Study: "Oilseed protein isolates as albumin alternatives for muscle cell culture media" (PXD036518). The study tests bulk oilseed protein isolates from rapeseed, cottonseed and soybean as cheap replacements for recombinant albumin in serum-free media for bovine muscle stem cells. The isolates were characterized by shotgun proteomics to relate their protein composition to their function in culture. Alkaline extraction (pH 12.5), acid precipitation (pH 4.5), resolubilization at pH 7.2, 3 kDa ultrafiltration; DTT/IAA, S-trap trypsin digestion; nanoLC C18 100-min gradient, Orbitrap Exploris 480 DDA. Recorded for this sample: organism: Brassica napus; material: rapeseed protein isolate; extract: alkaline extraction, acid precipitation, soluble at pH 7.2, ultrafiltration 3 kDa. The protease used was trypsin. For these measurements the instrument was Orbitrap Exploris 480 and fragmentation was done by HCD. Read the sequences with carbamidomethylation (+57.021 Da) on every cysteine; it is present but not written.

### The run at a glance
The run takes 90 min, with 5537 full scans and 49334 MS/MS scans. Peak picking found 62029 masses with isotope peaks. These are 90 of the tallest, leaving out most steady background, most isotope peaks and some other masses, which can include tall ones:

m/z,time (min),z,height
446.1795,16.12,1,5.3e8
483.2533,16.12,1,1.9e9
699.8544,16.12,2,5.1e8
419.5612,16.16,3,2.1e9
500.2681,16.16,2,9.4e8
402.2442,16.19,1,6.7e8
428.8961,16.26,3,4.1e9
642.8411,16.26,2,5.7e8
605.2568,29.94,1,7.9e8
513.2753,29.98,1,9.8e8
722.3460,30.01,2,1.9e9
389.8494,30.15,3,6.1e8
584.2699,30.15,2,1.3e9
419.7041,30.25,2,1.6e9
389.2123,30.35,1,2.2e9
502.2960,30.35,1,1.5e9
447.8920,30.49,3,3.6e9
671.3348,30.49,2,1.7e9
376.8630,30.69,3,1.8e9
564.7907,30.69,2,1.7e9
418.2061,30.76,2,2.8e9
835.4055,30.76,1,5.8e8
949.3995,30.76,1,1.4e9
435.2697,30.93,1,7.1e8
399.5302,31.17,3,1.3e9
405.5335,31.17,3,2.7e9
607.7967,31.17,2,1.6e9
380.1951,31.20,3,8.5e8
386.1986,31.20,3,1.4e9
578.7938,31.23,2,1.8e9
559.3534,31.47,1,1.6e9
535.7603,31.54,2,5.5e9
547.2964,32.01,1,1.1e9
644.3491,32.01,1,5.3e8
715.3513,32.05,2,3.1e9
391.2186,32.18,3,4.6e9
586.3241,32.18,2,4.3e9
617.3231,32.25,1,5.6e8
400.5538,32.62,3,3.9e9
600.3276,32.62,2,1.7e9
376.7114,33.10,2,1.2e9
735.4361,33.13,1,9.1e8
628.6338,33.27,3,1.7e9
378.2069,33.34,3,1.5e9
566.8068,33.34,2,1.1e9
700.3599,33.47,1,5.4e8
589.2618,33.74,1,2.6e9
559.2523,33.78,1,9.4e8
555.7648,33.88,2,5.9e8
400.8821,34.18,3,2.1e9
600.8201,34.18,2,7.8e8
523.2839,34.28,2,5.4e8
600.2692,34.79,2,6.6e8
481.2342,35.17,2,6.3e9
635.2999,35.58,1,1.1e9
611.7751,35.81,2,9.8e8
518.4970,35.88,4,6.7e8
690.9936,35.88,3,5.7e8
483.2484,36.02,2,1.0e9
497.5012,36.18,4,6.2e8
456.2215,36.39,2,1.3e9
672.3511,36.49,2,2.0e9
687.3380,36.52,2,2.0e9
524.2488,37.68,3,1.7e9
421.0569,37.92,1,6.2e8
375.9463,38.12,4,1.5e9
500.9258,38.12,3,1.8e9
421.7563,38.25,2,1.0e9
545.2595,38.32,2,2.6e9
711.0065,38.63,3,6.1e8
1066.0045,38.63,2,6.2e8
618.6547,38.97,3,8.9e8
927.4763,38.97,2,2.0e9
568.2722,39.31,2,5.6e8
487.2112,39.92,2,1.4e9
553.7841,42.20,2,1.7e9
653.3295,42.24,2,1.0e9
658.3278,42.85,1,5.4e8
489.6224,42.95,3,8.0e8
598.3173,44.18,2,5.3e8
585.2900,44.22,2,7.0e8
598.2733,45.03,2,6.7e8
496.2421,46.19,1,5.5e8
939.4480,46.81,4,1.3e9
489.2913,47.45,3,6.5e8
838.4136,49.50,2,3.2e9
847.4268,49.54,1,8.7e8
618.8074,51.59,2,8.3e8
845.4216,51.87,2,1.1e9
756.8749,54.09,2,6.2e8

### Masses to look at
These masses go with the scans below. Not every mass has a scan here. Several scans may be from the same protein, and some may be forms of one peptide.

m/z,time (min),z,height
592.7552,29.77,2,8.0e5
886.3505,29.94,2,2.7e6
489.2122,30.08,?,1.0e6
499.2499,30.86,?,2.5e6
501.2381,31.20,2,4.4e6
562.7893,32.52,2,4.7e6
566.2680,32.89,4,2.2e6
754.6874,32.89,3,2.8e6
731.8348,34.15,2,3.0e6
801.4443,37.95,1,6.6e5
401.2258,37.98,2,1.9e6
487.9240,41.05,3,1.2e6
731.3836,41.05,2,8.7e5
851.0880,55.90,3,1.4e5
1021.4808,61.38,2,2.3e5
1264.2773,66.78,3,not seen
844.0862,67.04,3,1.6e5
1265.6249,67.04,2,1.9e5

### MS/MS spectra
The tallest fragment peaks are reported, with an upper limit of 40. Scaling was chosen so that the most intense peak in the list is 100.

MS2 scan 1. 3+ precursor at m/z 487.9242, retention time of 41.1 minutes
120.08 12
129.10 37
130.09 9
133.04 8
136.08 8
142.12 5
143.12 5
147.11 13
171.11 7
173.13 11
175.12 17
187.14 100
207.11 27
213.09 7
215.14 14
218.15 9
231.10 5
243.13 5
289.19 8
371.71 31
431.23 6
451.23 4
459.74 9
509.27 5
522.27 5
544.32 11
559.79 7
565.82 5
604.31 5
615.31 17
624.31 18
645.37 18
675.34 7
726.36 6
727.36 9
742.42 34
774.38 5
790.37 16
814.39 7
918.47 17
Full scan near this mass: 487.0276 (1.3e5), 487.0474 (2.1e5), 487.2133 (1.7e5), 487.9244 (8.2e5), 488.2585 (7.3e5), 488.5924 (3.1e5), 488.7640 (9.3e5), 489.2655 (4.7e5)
Annotation: y1-H2O 129.10; y1-NH3 130.09; y1 147.11; a2 187.14; internal-ET-H2O 213.09; b2 215.14; y2 218.15; internal-ET 231.10; internal-IE 243.13; y3 289.19; y8-NH3++ 451.23; y8++ 459.74; y9++ 509.27; y10++ 559.79; y5 604.31; y11-H2O++ 615.31; y11++ 624.31; y6 675.34; y7 790.37; y8 918.47
Match: TIETVKDAWEAAK (very high, 99%)
Protein: hypothetical protein (DARMORV10_A09P21040.1, A0A816NXP4)

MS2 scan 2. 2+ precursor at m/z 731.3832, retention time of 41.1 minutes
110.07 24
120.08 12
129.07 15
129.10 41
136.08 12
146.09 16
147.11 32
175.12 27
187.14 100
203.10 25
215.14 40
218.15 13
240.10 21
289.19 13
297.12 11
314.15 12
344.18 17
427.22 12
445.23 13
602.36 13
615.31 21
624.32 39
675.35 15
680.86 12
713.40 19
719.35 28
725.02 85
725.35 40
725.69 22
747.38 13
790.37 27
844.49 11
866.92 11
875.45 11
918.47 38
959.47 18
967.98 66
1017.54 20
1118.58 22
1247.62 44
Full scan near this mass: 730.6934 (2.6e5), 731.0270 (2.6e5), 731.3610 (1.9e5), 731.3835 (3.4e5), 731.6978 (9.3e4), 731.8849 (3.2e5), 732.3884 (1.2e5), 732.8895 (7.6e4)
Same neutral mass as scan 1, in a different charge state and at about the same time. The peaks in common include scan 1's b2, y1, y2, y3, y6, y7, y8 and y11++.
Annotation: y1-H2O 129.10; y1 147.11; a2 187.14; b2 215.14; y2 218.15; y3 289.19; b3 344.18; b4-H2O 427.22; b4 445.23; y11-H2O++ 615.31; y11++ 624.32; y6 675.35; y12++ 680.86; y7 790.37; y8 918.47; y9 1017.54; y10 1118.58; y11 1247.62
Match: TIETVKDAWEAAK (very high, 99%)
Protein: hypothetical protein (DARMORV10_A09P21040.1, A0A816NXP4)

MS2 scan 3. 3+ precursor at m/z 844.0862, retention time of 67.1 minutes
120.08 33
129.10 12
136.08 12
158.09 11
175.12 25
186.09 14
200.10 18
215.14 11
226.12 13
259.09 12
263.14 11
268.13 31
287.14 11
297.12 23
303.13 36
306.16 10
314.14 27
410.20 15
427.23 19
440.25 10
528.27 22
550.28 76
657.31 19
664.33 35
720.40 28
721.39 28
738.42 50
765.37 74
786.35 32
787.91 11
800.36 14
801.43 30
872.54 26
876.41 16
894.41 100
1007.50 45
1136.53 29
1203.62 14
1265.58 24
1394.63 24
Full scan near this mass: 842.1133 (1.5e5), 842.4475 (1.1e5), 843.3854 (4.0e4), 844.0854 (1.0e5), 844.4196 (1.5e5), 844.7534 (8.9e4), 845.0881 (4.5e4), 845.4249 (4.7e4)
Annotation: immonium F 120.08; y1-NH3 158.09; y1 175.12; internal-AN 186.09; b2 200.10; internal-TI 215.14; internal-EE 259.09; b3-NH3 297.12; y2 306.16; b3 314.14; b4-NH3 410.20; b4 427.23; internal-PSTLE 528.27; y4 550.28; internal-PSTLEE 657.31; y5 664.33; b7-H2O 720.40; b7-NH3 721.39; b7 738.42; y6 765.37; y7-H2O 876.41; y7 894.41; y8 1007.50; y9 1136.53; y10 1265.58; y11 1394.63
Match: QANLPTIPSTLEEELETNPFMR (very high, 99%)
Protein: hydroxyacylglutathione hydrolase (HID58_068556, A0ABQ7ZLN5)

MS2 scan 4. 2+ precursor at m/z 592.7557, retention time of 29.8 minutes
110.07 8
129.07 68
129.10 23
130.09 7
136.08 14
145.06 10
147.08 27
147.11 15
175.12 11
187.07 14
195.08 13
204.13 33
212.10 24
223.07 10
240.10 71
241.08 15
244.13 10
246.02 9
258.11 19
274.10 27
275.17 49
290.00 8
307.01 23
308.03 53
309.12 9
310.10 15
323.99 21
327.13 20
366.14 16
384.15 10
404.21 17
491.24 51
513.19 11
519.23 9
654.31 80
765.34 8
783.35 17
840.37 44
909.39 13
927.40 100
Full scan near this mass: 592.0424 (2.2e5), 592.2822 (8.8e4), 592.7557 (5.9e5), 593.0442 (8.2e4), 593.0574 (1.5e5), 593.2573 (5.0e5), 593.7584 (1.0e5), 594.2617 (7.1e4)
Annotation: internal-AG 129.07; y1-H2O 129.10; y1-NH3 130.09; immonium Y 136.08; internal-SG 145.06; y1 147.11; internal-GE 187.07; y2 204.13; b2-H2O 240.10; b2-NH3 241.08; b2 258.11; internal-SGE 274.10; y3 275.17; b3-H2O 327.13; b4-H2O 384.15; y4 404.21; y5 491.24; b5-H2O 513.19; y10-H2O++ 519.23; y6 654.31; y7-H2O 765.34; y7 783.35; y8 840.37; y9-H2O 909.39; y9 927.40
Match: EQSGEYSEAGK (very high, 99%)
Protein: hypothetical protein (DARMORV10_A09P21040.1, A0A816NXP4)

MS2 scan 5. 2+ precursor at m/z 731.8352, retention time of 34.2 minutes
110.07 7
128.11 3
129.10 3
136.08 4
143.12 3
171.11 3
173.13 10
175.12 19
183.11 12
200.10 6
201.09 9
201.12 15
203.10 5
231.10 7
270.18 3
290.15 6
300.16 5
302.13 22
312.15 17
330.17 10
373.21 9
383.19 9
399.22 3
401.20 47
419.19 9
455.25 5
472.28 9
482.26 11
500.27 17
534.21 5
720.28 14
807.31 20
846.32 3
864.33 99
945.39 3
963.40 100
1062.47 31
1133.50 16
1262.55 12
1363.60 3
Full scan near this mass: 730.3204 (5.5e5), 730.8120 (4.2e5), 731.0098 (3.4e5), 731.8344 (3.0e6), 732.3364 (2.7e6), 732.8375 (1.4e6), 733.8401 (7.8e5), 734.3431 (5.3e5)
Annotation: internal-AV-CO 143.12; internal-AV 171.11; a2 173.13; y1 175.12; b2-H2O 183.11; internal-EA 201.09; b2 201.12; internal-TE-CO 203.10; internal-TE 231.10; internal-AVV 270.18; y2 290.15; internal-EAV 300.16; internal-TEA 302.13; b3-H2O 312.15; b3 330.17; a4 373.21; b4-H2O 383.19; internal-EAVV 399.22; b4 401.20; y3 419.19; a5 472.28; b5-H2O 482.26; b5 500.27; y4 534.21; y6 720.28; y7 807.31; y8-H2O 846.32; y8 864.33; y9-H2O 945.39; y9 963.40; y10 1062.47; y11 1133.50; y12 1262.55; y13 1363.60
Match: VTEAVVGSGEDEDR (very high, 99%)
Protein: hypothetical protein (DARMORV10_A09P21040.1, A0A816NXP4)

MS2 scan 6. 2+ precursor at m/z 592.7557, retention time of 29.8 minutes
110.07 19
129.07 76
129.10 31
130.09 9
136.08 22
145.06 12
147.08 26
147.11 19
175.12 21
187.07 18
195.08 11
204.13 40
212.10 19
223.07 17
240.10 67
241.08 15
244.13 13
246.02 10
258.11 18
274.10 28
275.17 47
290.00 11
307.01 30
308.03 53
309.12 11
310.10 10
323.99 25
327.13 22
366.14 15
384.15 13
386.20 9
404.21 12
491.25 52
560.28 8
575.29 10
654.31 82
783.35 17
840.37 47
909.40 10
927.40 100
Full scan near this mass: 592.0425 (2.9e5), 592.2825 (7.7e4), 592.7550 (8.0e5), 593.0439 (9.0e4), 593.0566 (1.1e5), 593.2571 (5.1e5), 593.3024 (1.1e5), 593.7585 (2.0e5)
The same precursor as scan 4 and at about the same time. Shared peaks include scan 4's y2, y3, y4, y5, y6, y7, y8 and y9.
Annotation: internal-AG 129.07; y1-H2O 129.10; y1-NH3 130.09; immonium Y 136.08; internal-SG 145.06; y1 147.11; internal-GE 187.07; y2 204.13; b2-H2O 240.10; b2-NH3 241.08; b2 258.11; internal-SGE 274.10; y3 275.17; b3-H2O 327.13; b4-H2O 384.15; y4-H2O 386.20; y4 404.21; y5 491.25; y6 654.31; y7 783.35; y8 840.37; y9-H2O 909.40; y9 927.40
Match: EQSGEYSEAGK (very high, 99%)
Protein: hypothetical protein (DARMORV10_A09P21040.1, A0A816NXP4)

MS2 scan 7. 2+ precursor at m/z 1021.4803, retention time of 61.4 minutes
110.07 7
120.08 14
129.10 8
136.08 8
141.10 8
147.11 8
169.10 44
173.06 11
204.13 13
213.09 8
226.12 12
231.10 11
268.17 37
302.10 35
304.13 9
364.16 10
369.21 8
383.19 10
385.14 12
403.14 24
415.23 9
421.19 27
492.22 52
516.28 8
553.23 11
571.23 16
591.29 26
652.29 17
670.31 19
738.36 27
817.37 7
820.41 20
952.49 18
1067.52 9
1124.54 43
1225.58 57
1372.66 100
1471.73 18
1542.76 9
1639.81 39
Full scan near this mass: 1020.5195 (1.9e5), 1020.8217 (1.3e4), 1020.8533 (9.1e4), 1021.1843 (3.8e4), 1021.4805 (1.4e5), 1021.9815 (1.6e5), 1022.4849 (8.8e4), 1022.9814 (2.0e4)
Annotation: immonium F 120.08; y1-H2O 129.10; internal-PA-CO 141.10; y1 147.11; internal-PA 169.10; b2 173.06; y2 204.13; internal-ET-H2O 213.09; internal-ET 231.10; internal-PAV 268.17; b3 302.10; y3 364.16; internal-TPAV 369.21; b4-H2O 385.14; b4 403.14; internal-PAVF 415.23; y4 421.19; y5 492.22; internal-PAVFT 516.28; b6-H2O 553.23; b6 571.23; y6 591.29; b7-H2O 652.29; b7 670.31; y7 738.36; b8 817.37; y16++ 820.41; y9 952.49; y10 1067.52; y11 1124.54; y12 1225.58; y13 1372.66; y14 1471.73; y15 1542.76; y16 1639.81
Match: DGETPAVFTGDTLFVAGCGK (very high, 99%)
Protein: hydroxyacylglutathione hydrolase (HID58_068556, A0ABQ7ZLN5)

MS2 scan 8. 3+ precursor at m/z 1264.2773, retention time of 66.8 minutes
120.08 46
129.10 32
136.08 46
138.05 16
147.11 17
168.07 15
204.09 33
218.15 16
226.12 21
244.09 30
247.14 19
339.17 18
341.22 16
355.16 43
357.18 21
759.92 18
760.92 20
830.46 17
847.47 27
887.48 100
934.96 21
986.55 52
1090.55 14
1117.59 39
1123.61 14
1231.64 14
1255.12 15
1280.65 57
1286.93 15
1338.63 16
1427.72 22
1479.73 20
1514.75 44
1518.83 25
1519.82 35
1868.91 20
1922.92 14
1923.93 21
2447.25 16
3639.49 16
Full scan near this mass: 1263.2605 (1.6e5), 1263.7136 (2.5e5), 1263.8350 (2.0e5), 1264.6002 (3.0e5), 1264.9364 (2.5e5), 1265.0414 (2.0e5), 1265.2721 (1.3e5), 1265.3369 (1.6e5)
Annotation: immonium F 120.08; y1-H2O 129.10; immonium Y 136.08; y1 147.11; y2 218.15; b2 244.09; b3-H2O 339.17; internal-PEQ 355.16; b3 357.18; y8 830.46; y9 887.48; y17++ 934.96; y10 986.55; y11 1117.59; y12 1280.65; y13 1427.72; y27++ 1479.73; y14 1514.75; y17 1868.91; b17 1922.92; b17 iso1 1923.93
Match: ENINSFQGLLDGKYDDLPEQSFYMVGGIDEVVAK (high, 90%)
Protein: ATP synthase subunit beta (DARMORV10_C03P04510.1, A0A816HVF7)

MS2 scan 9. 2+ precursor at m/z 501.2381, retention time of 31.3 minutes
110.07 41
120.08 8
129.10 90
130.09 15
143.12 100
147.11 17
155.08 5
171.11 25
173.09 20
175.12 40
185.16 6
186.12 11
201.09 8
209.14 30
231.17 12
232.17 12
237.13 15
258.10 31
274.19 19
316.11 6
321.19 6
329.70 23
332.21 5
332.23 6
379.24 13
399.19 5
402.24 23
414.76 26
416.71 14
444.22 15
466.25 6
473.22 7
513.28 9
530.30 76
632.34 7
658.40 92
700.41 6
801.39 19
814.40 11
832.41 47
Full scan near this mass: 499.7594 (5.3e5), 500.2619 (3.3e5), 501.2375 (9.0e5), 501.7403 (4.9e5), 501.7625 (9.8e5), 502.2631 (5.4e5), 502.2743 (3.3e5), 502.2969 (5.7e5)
Annotation: immonium H 110.07; y1-H2O 129.10; y1-NH3 130.09; y1 147.11; a2 173.09; b2 201.09; b3 316.11; y7 801.39
Match: AEDMTHGLK (high, 90%)
Protein: hypothetical protein (DARMORV10_A09P21040.1, A0A816NXP4)

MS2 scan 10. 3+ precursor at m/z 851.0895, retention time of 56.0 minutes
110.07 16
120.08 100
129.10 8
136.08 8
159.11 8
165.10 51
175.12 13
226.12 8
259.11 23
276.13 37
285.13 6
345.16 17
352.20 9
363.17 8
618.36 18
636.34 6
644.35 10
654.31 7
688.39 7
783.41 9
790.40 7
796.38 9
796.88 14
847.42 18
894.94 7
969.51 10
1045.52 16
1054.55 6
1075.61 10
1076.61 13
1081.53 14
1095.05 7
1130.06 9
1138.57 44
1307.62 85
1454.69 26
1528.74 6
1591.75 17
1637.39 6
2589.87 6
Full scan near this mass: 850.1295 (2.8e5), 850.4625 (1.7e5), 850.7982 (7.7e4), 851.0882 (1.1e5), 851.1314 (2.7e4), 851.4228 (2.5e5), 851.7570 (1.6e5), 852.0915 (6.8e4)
Annotation: immonium H 110.07; immonium F 120.08; y1 175.12; b2-NH3 259.11; b2 276.13; internal-HF 285.13; b3-H2O 345.16; internal-TLH 352.20; b3 363.17; y5 618.36; y12++ 654.31; y7 790.40; y14++ 796.38; y14++ iso1 796.88; b8 847.42; y16-NH3++ 894.94; y19++ 1045.52; y10 1081.53; y20++ 1095.05; y21-NH3++ 1130.06; y21++ 1138.57; y12 1307.62; y13 1454.69; y14 1591.75
Match: FQSVGNITLHFPESFGGDTTQIR (very high, 99%)
Protein: PITH domain-containing protein (HID58_015576, A0ABQ8DKG3)

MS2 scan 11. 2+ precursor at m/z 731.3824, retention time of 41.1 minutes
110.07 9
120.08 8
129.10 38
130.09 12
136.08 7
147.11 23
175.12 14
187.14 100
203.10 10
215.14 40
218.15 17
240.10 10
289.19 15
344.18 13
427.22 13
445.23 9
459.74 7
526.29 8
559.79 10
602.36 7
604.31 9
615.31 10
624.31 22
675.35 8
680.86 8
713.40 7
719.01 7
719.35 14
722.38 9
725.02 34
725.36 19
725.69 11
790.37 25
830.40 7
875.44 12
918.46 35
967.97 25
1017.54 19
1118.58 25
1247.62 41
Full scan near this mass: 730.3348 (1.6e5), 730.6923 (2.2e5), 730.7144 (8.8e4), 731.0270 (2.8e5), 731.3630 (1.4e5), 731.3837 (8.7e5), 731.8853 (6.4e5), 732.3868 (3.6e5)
Same neutral mass as scan 1, at another charge and at about the same time. Shared peaks include that scan's y3, y5, y6, y7, y8, y8++, y10++ and y11++.
Annotation: y1-H2O 129.10; y1-NH3 130.09; y1 147.11; a2 187.14; b2 215.14; y2 218.15; y3 289.19; b3 344.18; b4-H2O 427.22; b4 445.23; y8++ 459.74; b5-H2O 526.29; y10++ 559.79; y5 604.31; y11-H2O++ 615.31; y11++ 624.31; y6 675.35; y12++ 680.86; precursor-H2O++ 722.38; y7 790.37; y8 918.46; y9 1017.54; y10 1118.58; y11 1247.62
Match: TIETVKDAWEAAK (very high, 99%)
Protein: hypothetical protein (DARMORV10_A09P21040.1, A0A816NXP4)

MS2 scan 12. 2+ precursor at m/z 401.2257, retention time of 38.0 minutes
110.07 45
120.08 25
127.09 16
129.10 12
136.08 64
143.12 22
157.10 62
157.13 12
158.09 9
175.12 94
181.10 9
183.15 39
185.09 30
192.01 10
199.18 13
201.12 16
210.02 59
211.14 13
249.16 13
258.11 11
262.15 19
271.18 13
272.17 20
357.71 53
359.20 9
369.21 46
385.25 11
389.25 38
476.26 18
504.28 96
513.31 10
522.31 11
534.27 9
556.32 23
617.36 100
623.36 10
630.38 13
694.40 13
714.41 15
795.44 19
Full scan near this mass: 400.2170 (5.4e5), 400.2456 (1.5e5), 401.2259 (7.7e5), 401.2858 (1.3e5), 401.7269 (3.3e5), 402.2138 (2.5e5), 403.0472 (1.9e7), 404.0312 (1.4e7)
Annotation: a2 157.10; y1-NH3 158.09; y1 175.12; internal-PI-CO 183.15; b2 185.09; internal-PI 211.14; y2-NH3 271.18; y6++ 357.71; y3 389.25; y4 504.28; y5 617.36; y6 714.41
Match: SPIDTLR (very high, 98%)
Protein: hydroxyacylglutathione hydrolase (HID58_068556, A0ABQ7ZLN5)

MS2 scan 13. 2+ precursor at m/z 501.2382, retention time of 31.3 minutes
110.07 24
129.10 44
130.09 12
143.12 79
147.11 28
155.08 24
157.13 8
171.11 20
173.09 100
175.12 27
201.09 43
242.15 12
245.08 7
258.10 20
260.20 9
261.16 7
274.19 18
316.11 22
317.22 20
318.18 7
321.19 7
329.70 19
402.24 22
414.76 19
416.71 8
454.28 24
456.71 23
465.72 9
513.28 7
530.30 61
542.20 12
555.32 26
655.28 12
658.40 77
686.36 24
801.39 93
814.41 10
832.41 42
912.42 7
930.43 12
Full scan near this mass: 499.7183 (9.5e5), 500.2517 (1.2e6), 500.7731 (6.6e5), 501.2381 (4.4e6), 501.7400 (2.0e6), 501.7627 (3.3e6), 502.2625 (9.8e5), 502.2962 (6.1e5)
The same precursor as scan 9 and at about the same time. The peaks in common include scan 9's b2, b3, y1 and y7.
Annotation: immonium H 110.07; y1-H2O 129.10; y1-NH3 130.09; internal-GL-CO 143.12; y1 147.11; internal-GL 171.11; a2 173.09; b2 201.09; internal-ED 245.08; y2 260.20; b3 316.11; y3 317.22; y4 454.28; y8-H2O++ 456.71; y8++ 465.72; y5 555.32; y6 686.36; y7 801.39; y8-H2O 912.42; y8 930.43
Match: AEDMTHGLK (very high, 99%)
Protein: hypothetical protein (DARMORV10_A09P21040.1, A0A816NXP4)

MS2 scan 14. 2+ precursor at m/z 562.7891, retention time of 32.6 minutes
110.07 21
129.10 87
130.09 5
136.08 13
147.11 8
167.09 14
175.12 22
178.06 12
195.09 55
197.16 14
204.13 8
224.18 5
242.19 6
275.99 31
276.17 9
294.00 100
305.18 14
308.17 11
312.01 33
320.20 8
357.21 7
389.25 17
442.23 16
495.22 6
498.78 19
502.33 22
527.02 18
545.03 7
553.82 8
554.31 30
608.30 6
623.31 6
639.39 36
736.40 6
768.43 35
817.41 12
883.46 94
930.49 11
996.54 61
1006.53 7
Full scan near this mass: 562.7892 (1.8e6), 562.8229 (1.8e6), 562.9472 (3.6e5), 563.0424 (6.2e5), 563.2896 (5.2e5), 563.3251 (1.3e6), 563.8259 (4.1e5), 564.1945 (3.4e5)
Annotation: immonium H 110.07; y1-H2O 129.10; y1-NH3 130.09; immonium Y 136.08; y1 147.11; a2 167.09; b2 195.09; y2 204.13; y3 305.18; b3 308.17; y7 817.41; y8 930.49
Match: GHISYYVTGK (very high, 99%)
Protein: hydroxyacylglutathione hydrolase (HID58_068556, A0ABQ7ZLN5)

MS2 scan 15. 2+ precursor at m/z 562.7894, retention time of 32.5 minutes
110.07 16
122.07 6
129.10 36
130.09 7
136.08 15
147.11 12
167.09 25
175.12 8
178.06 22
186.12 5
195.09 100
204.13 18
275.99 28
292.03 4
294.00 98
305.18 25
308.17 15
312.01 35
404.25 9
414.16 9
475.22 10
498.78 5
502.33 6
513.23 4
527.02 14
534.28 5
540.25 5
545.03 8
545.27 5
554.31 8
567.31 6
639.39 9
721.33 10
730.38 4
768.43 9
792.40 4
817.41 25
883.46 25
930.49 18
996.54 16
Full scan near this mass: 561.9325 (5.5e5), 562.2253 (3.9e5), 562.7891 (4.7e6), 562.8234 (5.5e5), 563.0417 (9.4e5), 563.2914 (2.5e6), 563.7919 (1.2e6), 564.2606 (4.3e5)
The same precursor as scan 14 and at about the same time. Shared peaks include scan 14's b2, b3, y1, y2, y3, y7 and y8.
Annotation: immonium H 110.07; y1-H2O 129.10; y1-NH3 130.09; immonium Y 136.08; y1 147.11; a2 167.09; y2-H2O 186.12; b2 195.09; y2 204.13; y3 305.18; b3 308.17; y4 404.25; internal-SYY 414.16; internal-SYYV 513.23; y9++ 534.28; b5-H2O 540.25; y5 567.31; b6 721.33; y6 730.38; y7 817.41; y8 930.49
Match: GHISYYVTGK (very high, 99%)
Protein: hydroxyacylglutathione hydrolase (HID58_068556, A0ABQ7ZLN5)

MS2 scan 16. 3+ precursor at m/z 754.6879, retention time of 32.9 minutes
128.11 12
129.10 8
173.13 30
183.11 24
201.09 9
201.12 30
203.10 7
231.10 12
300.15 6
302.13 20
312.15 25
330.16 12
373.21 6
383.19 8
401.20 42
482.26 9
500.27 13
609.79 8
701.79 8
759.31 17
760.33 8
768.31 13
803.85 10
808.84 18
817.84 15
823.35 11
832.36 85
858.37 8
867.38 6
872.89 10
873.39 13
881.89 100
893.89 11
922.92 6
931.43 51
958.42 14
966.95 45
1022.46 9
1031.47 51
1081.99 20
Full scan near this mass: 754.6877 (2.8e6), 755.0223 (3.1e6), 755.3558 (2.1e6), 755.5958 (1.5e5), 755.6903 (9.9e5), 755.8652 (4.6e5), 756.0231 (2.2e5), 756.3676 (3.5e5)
Relative to scan 5, the neutral mass is about 799.39 Da heavier. Recurring here: scan 5's b2, b3, b4 and b5.
Annotation: y1-H2O 129.10; a2 173.13; b2-H2O 183.11; internal-EA 201.09; b2 201.12; internal-TE-CO 203.10; internal-TE 231.10; internal-EAV 300.15; internal-TEA 302.13; b3-H2O 312.15; b3 330.16; a4 373.21; b4-H2O 383.19; b4 401.20; b5-H2O 482.26; b5 500.27; y10++ 609.79; y13++ 760.33; y14++ 803.85; y15-H2O++ 823.35; y15++ 832.36; y16-H2O++ 872.89; y16-NH3++ 873.39; y16++ 881.89; y17-NH3++ 922.92; y17++ 931.43; y18++ 966.95; y19-H2O++ 1022.46; y19++ 1031.47; y20++ 1081.99
Match: VTEAVVGSGEDEDRARDDVDK (high, 90%)
Protein: hypothetical protein (DARMORV10_A09P21040.1, A0A816NXP4)

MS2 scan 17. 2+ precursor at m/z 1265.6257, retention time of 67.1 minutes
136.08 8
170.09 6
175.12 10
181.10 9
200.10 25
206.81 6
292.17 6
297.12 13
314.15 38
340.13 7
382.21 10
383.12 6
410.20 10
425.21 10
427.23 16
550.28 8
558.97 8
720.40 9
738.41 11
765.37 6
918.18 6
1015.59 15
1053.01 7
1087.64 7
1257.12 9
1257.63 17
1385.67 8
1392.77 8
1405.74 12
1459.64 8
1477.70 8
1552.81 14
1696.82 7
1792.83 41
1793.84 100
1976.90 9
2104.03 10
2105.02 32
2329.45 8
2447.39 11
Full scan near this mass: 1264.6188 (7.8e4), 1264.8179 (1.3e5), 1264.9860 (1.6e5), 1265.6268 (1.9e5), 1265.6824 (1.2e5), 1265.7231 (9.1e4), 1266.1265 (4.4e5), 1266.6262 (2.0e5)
The same neutral mass as scan 3, at another charge and at about the same time. Recurring here: that scan's b2, b3, b4, b7, y1, y4 and y6.
Annotation: y1 175.12; b2 200.10; b3-NH3 297.12; b3 314.15; b4-NH3 410.20; b4 427.23; y4 550.28; b7-H2O 720.40; b7 738.41; y6 765.37; precursor-NH3++ 1257.12; precursor-NH3++ iso1 1257.63; y15 1792.83; y18 2104.03
Match: QANLPTIPSTLEEELETNPFMR (high, 90%)
Protein: hydroxyacylglutathione hydrolase (HID58_068556, A0ABQ7ZLN5)

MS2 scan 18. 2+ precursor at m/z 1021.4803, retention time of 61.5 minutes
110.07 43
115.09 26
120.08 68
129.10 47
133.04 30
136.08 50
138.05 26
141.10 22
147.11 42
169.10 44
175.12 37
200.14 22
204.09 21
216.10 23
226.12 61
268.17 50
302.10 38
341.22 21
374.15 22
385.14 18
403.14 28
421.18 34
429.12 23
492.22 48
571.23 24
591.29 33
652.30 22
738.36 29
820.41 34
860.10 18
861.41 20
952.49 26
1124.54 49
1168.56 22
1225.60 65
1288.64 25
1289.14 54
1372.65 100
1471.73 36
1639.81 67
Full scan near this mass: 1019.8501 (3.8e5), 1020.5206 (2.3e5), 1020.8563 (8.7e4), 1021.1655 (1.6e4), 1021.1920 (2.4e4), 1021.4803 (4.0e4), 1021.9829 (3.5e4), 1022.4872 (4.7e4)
The same precursor as scan 7 and at about the same time. The peaks in common include that scan's y7, y9, y11, y12, y13, y14, y16 and y16++.
Annotation: immonium F 120.08; y1-H2O 129.10; immonium C(cam) 133.04; internal-PA-CO 141.10; y1 147.11; internal-PA 169.10; internal-PAV 268.17; b3 302.10; b4-H2O 385.14; b4 403.14; y4 421.18; y5 492.22; b6 571.23; y6 591.29; b7-H2O 652.30; y7 738.36; y16++ 820.41; y9 952.49; y11 1124.54; y12 1225.60; y13 1372.65; y14 1471.73; y16 1639.81
Match: DGETPAVFTGDTLFVAGCGK (very high, 99%)
Protein: hydroxyacylglutathione hydrolase (HID58_068556, A0ABQ7ZLN5)

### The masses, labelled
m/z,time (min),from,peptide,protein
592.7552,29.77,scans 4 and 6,EQSGEYSEAGK,hypothetical protein (A0A816NXP4)
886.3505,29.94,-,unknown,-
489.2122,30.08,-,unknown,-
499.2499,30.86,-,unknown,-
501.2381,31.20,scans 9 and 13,AEDMTHGLK,hypothetical protein (A0A816NXP4)
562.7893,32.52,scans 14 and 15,GHISYYVTGK,hydroxyacylglutathione hydrolase (A0ABQ7ZLN5)
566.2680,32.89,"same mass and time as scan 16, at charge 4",VTEAVVGSGEDEDRARDDVDK,hypothetical protein (A0A816NXP4)
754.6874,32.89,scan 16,VTEAVVGSGEDEDRARDDVDK,hypothetical protein (A0A816NXP4)
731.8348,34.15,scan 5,VTEAVVGSGEDEDR,hypothetical protein (A0A816NXP4)
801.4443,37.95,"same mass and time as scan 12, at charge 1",SPIDTLR,hydroxyacylglutathione hydrolase (A0ABQ7ZLN5)
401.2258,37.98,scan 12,SPIDTLR,hydroxyacylglutathione hydrolase (A0ABQ7ZLN5)
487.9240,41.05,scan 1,TIETVKDAWEAAK,hypothetical protein (A0A816NXP4)
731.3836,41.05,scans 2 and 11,TIETVKDAWEAAK,hypothetical protein (A0A816NXP4)
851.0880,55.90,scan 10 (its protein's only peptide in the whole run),FQSVGNITLHFPESFGGDTTQIR,PITH domain-containing protein (A0ABQ8DKG3) (rests on one peptide)
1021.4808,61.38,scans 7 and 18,DGETPAVFTGDTLFVAGCGK,hydroxyacylglutathione hydrolase (A0ABQ7ZLN5)
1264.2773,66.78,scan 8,ENINSFQGLLDGKYDDLPEQSFYMVGGIDEVVAK,ATP synthase subunit beta (A0A816HVF7)
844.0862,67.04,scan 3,QANLPTIPSTLEEELETNPFMR,hydroxyacylglutathione hydrolase (A0ABQ7ZLN5)
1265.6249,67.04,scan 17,QANLPTIPSTLEEELETNPFMR,hydroxyacylglutathione hydrolase (A0ABQ7ZLN5)

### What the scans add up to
- Scans 1, 2, 4, 5, 6, 9, 11, 13 and 16: 5 peptides of hypothetical protein (DARMORV10_A09P21040.1, A0A816NXP4). These scans cover residues 78-88, 238-246, 256-268 and 274-294 of its 316 residues.
- Scans 3, 7, 12, 14, 15, 17 and 18: 4 peptides of hydroxyacylglutathione hydrolase (HID58_068556, A0ABQ7ZLN5). These scans cover residues 115-144, 206-227 and 241-247 of its 258 residues.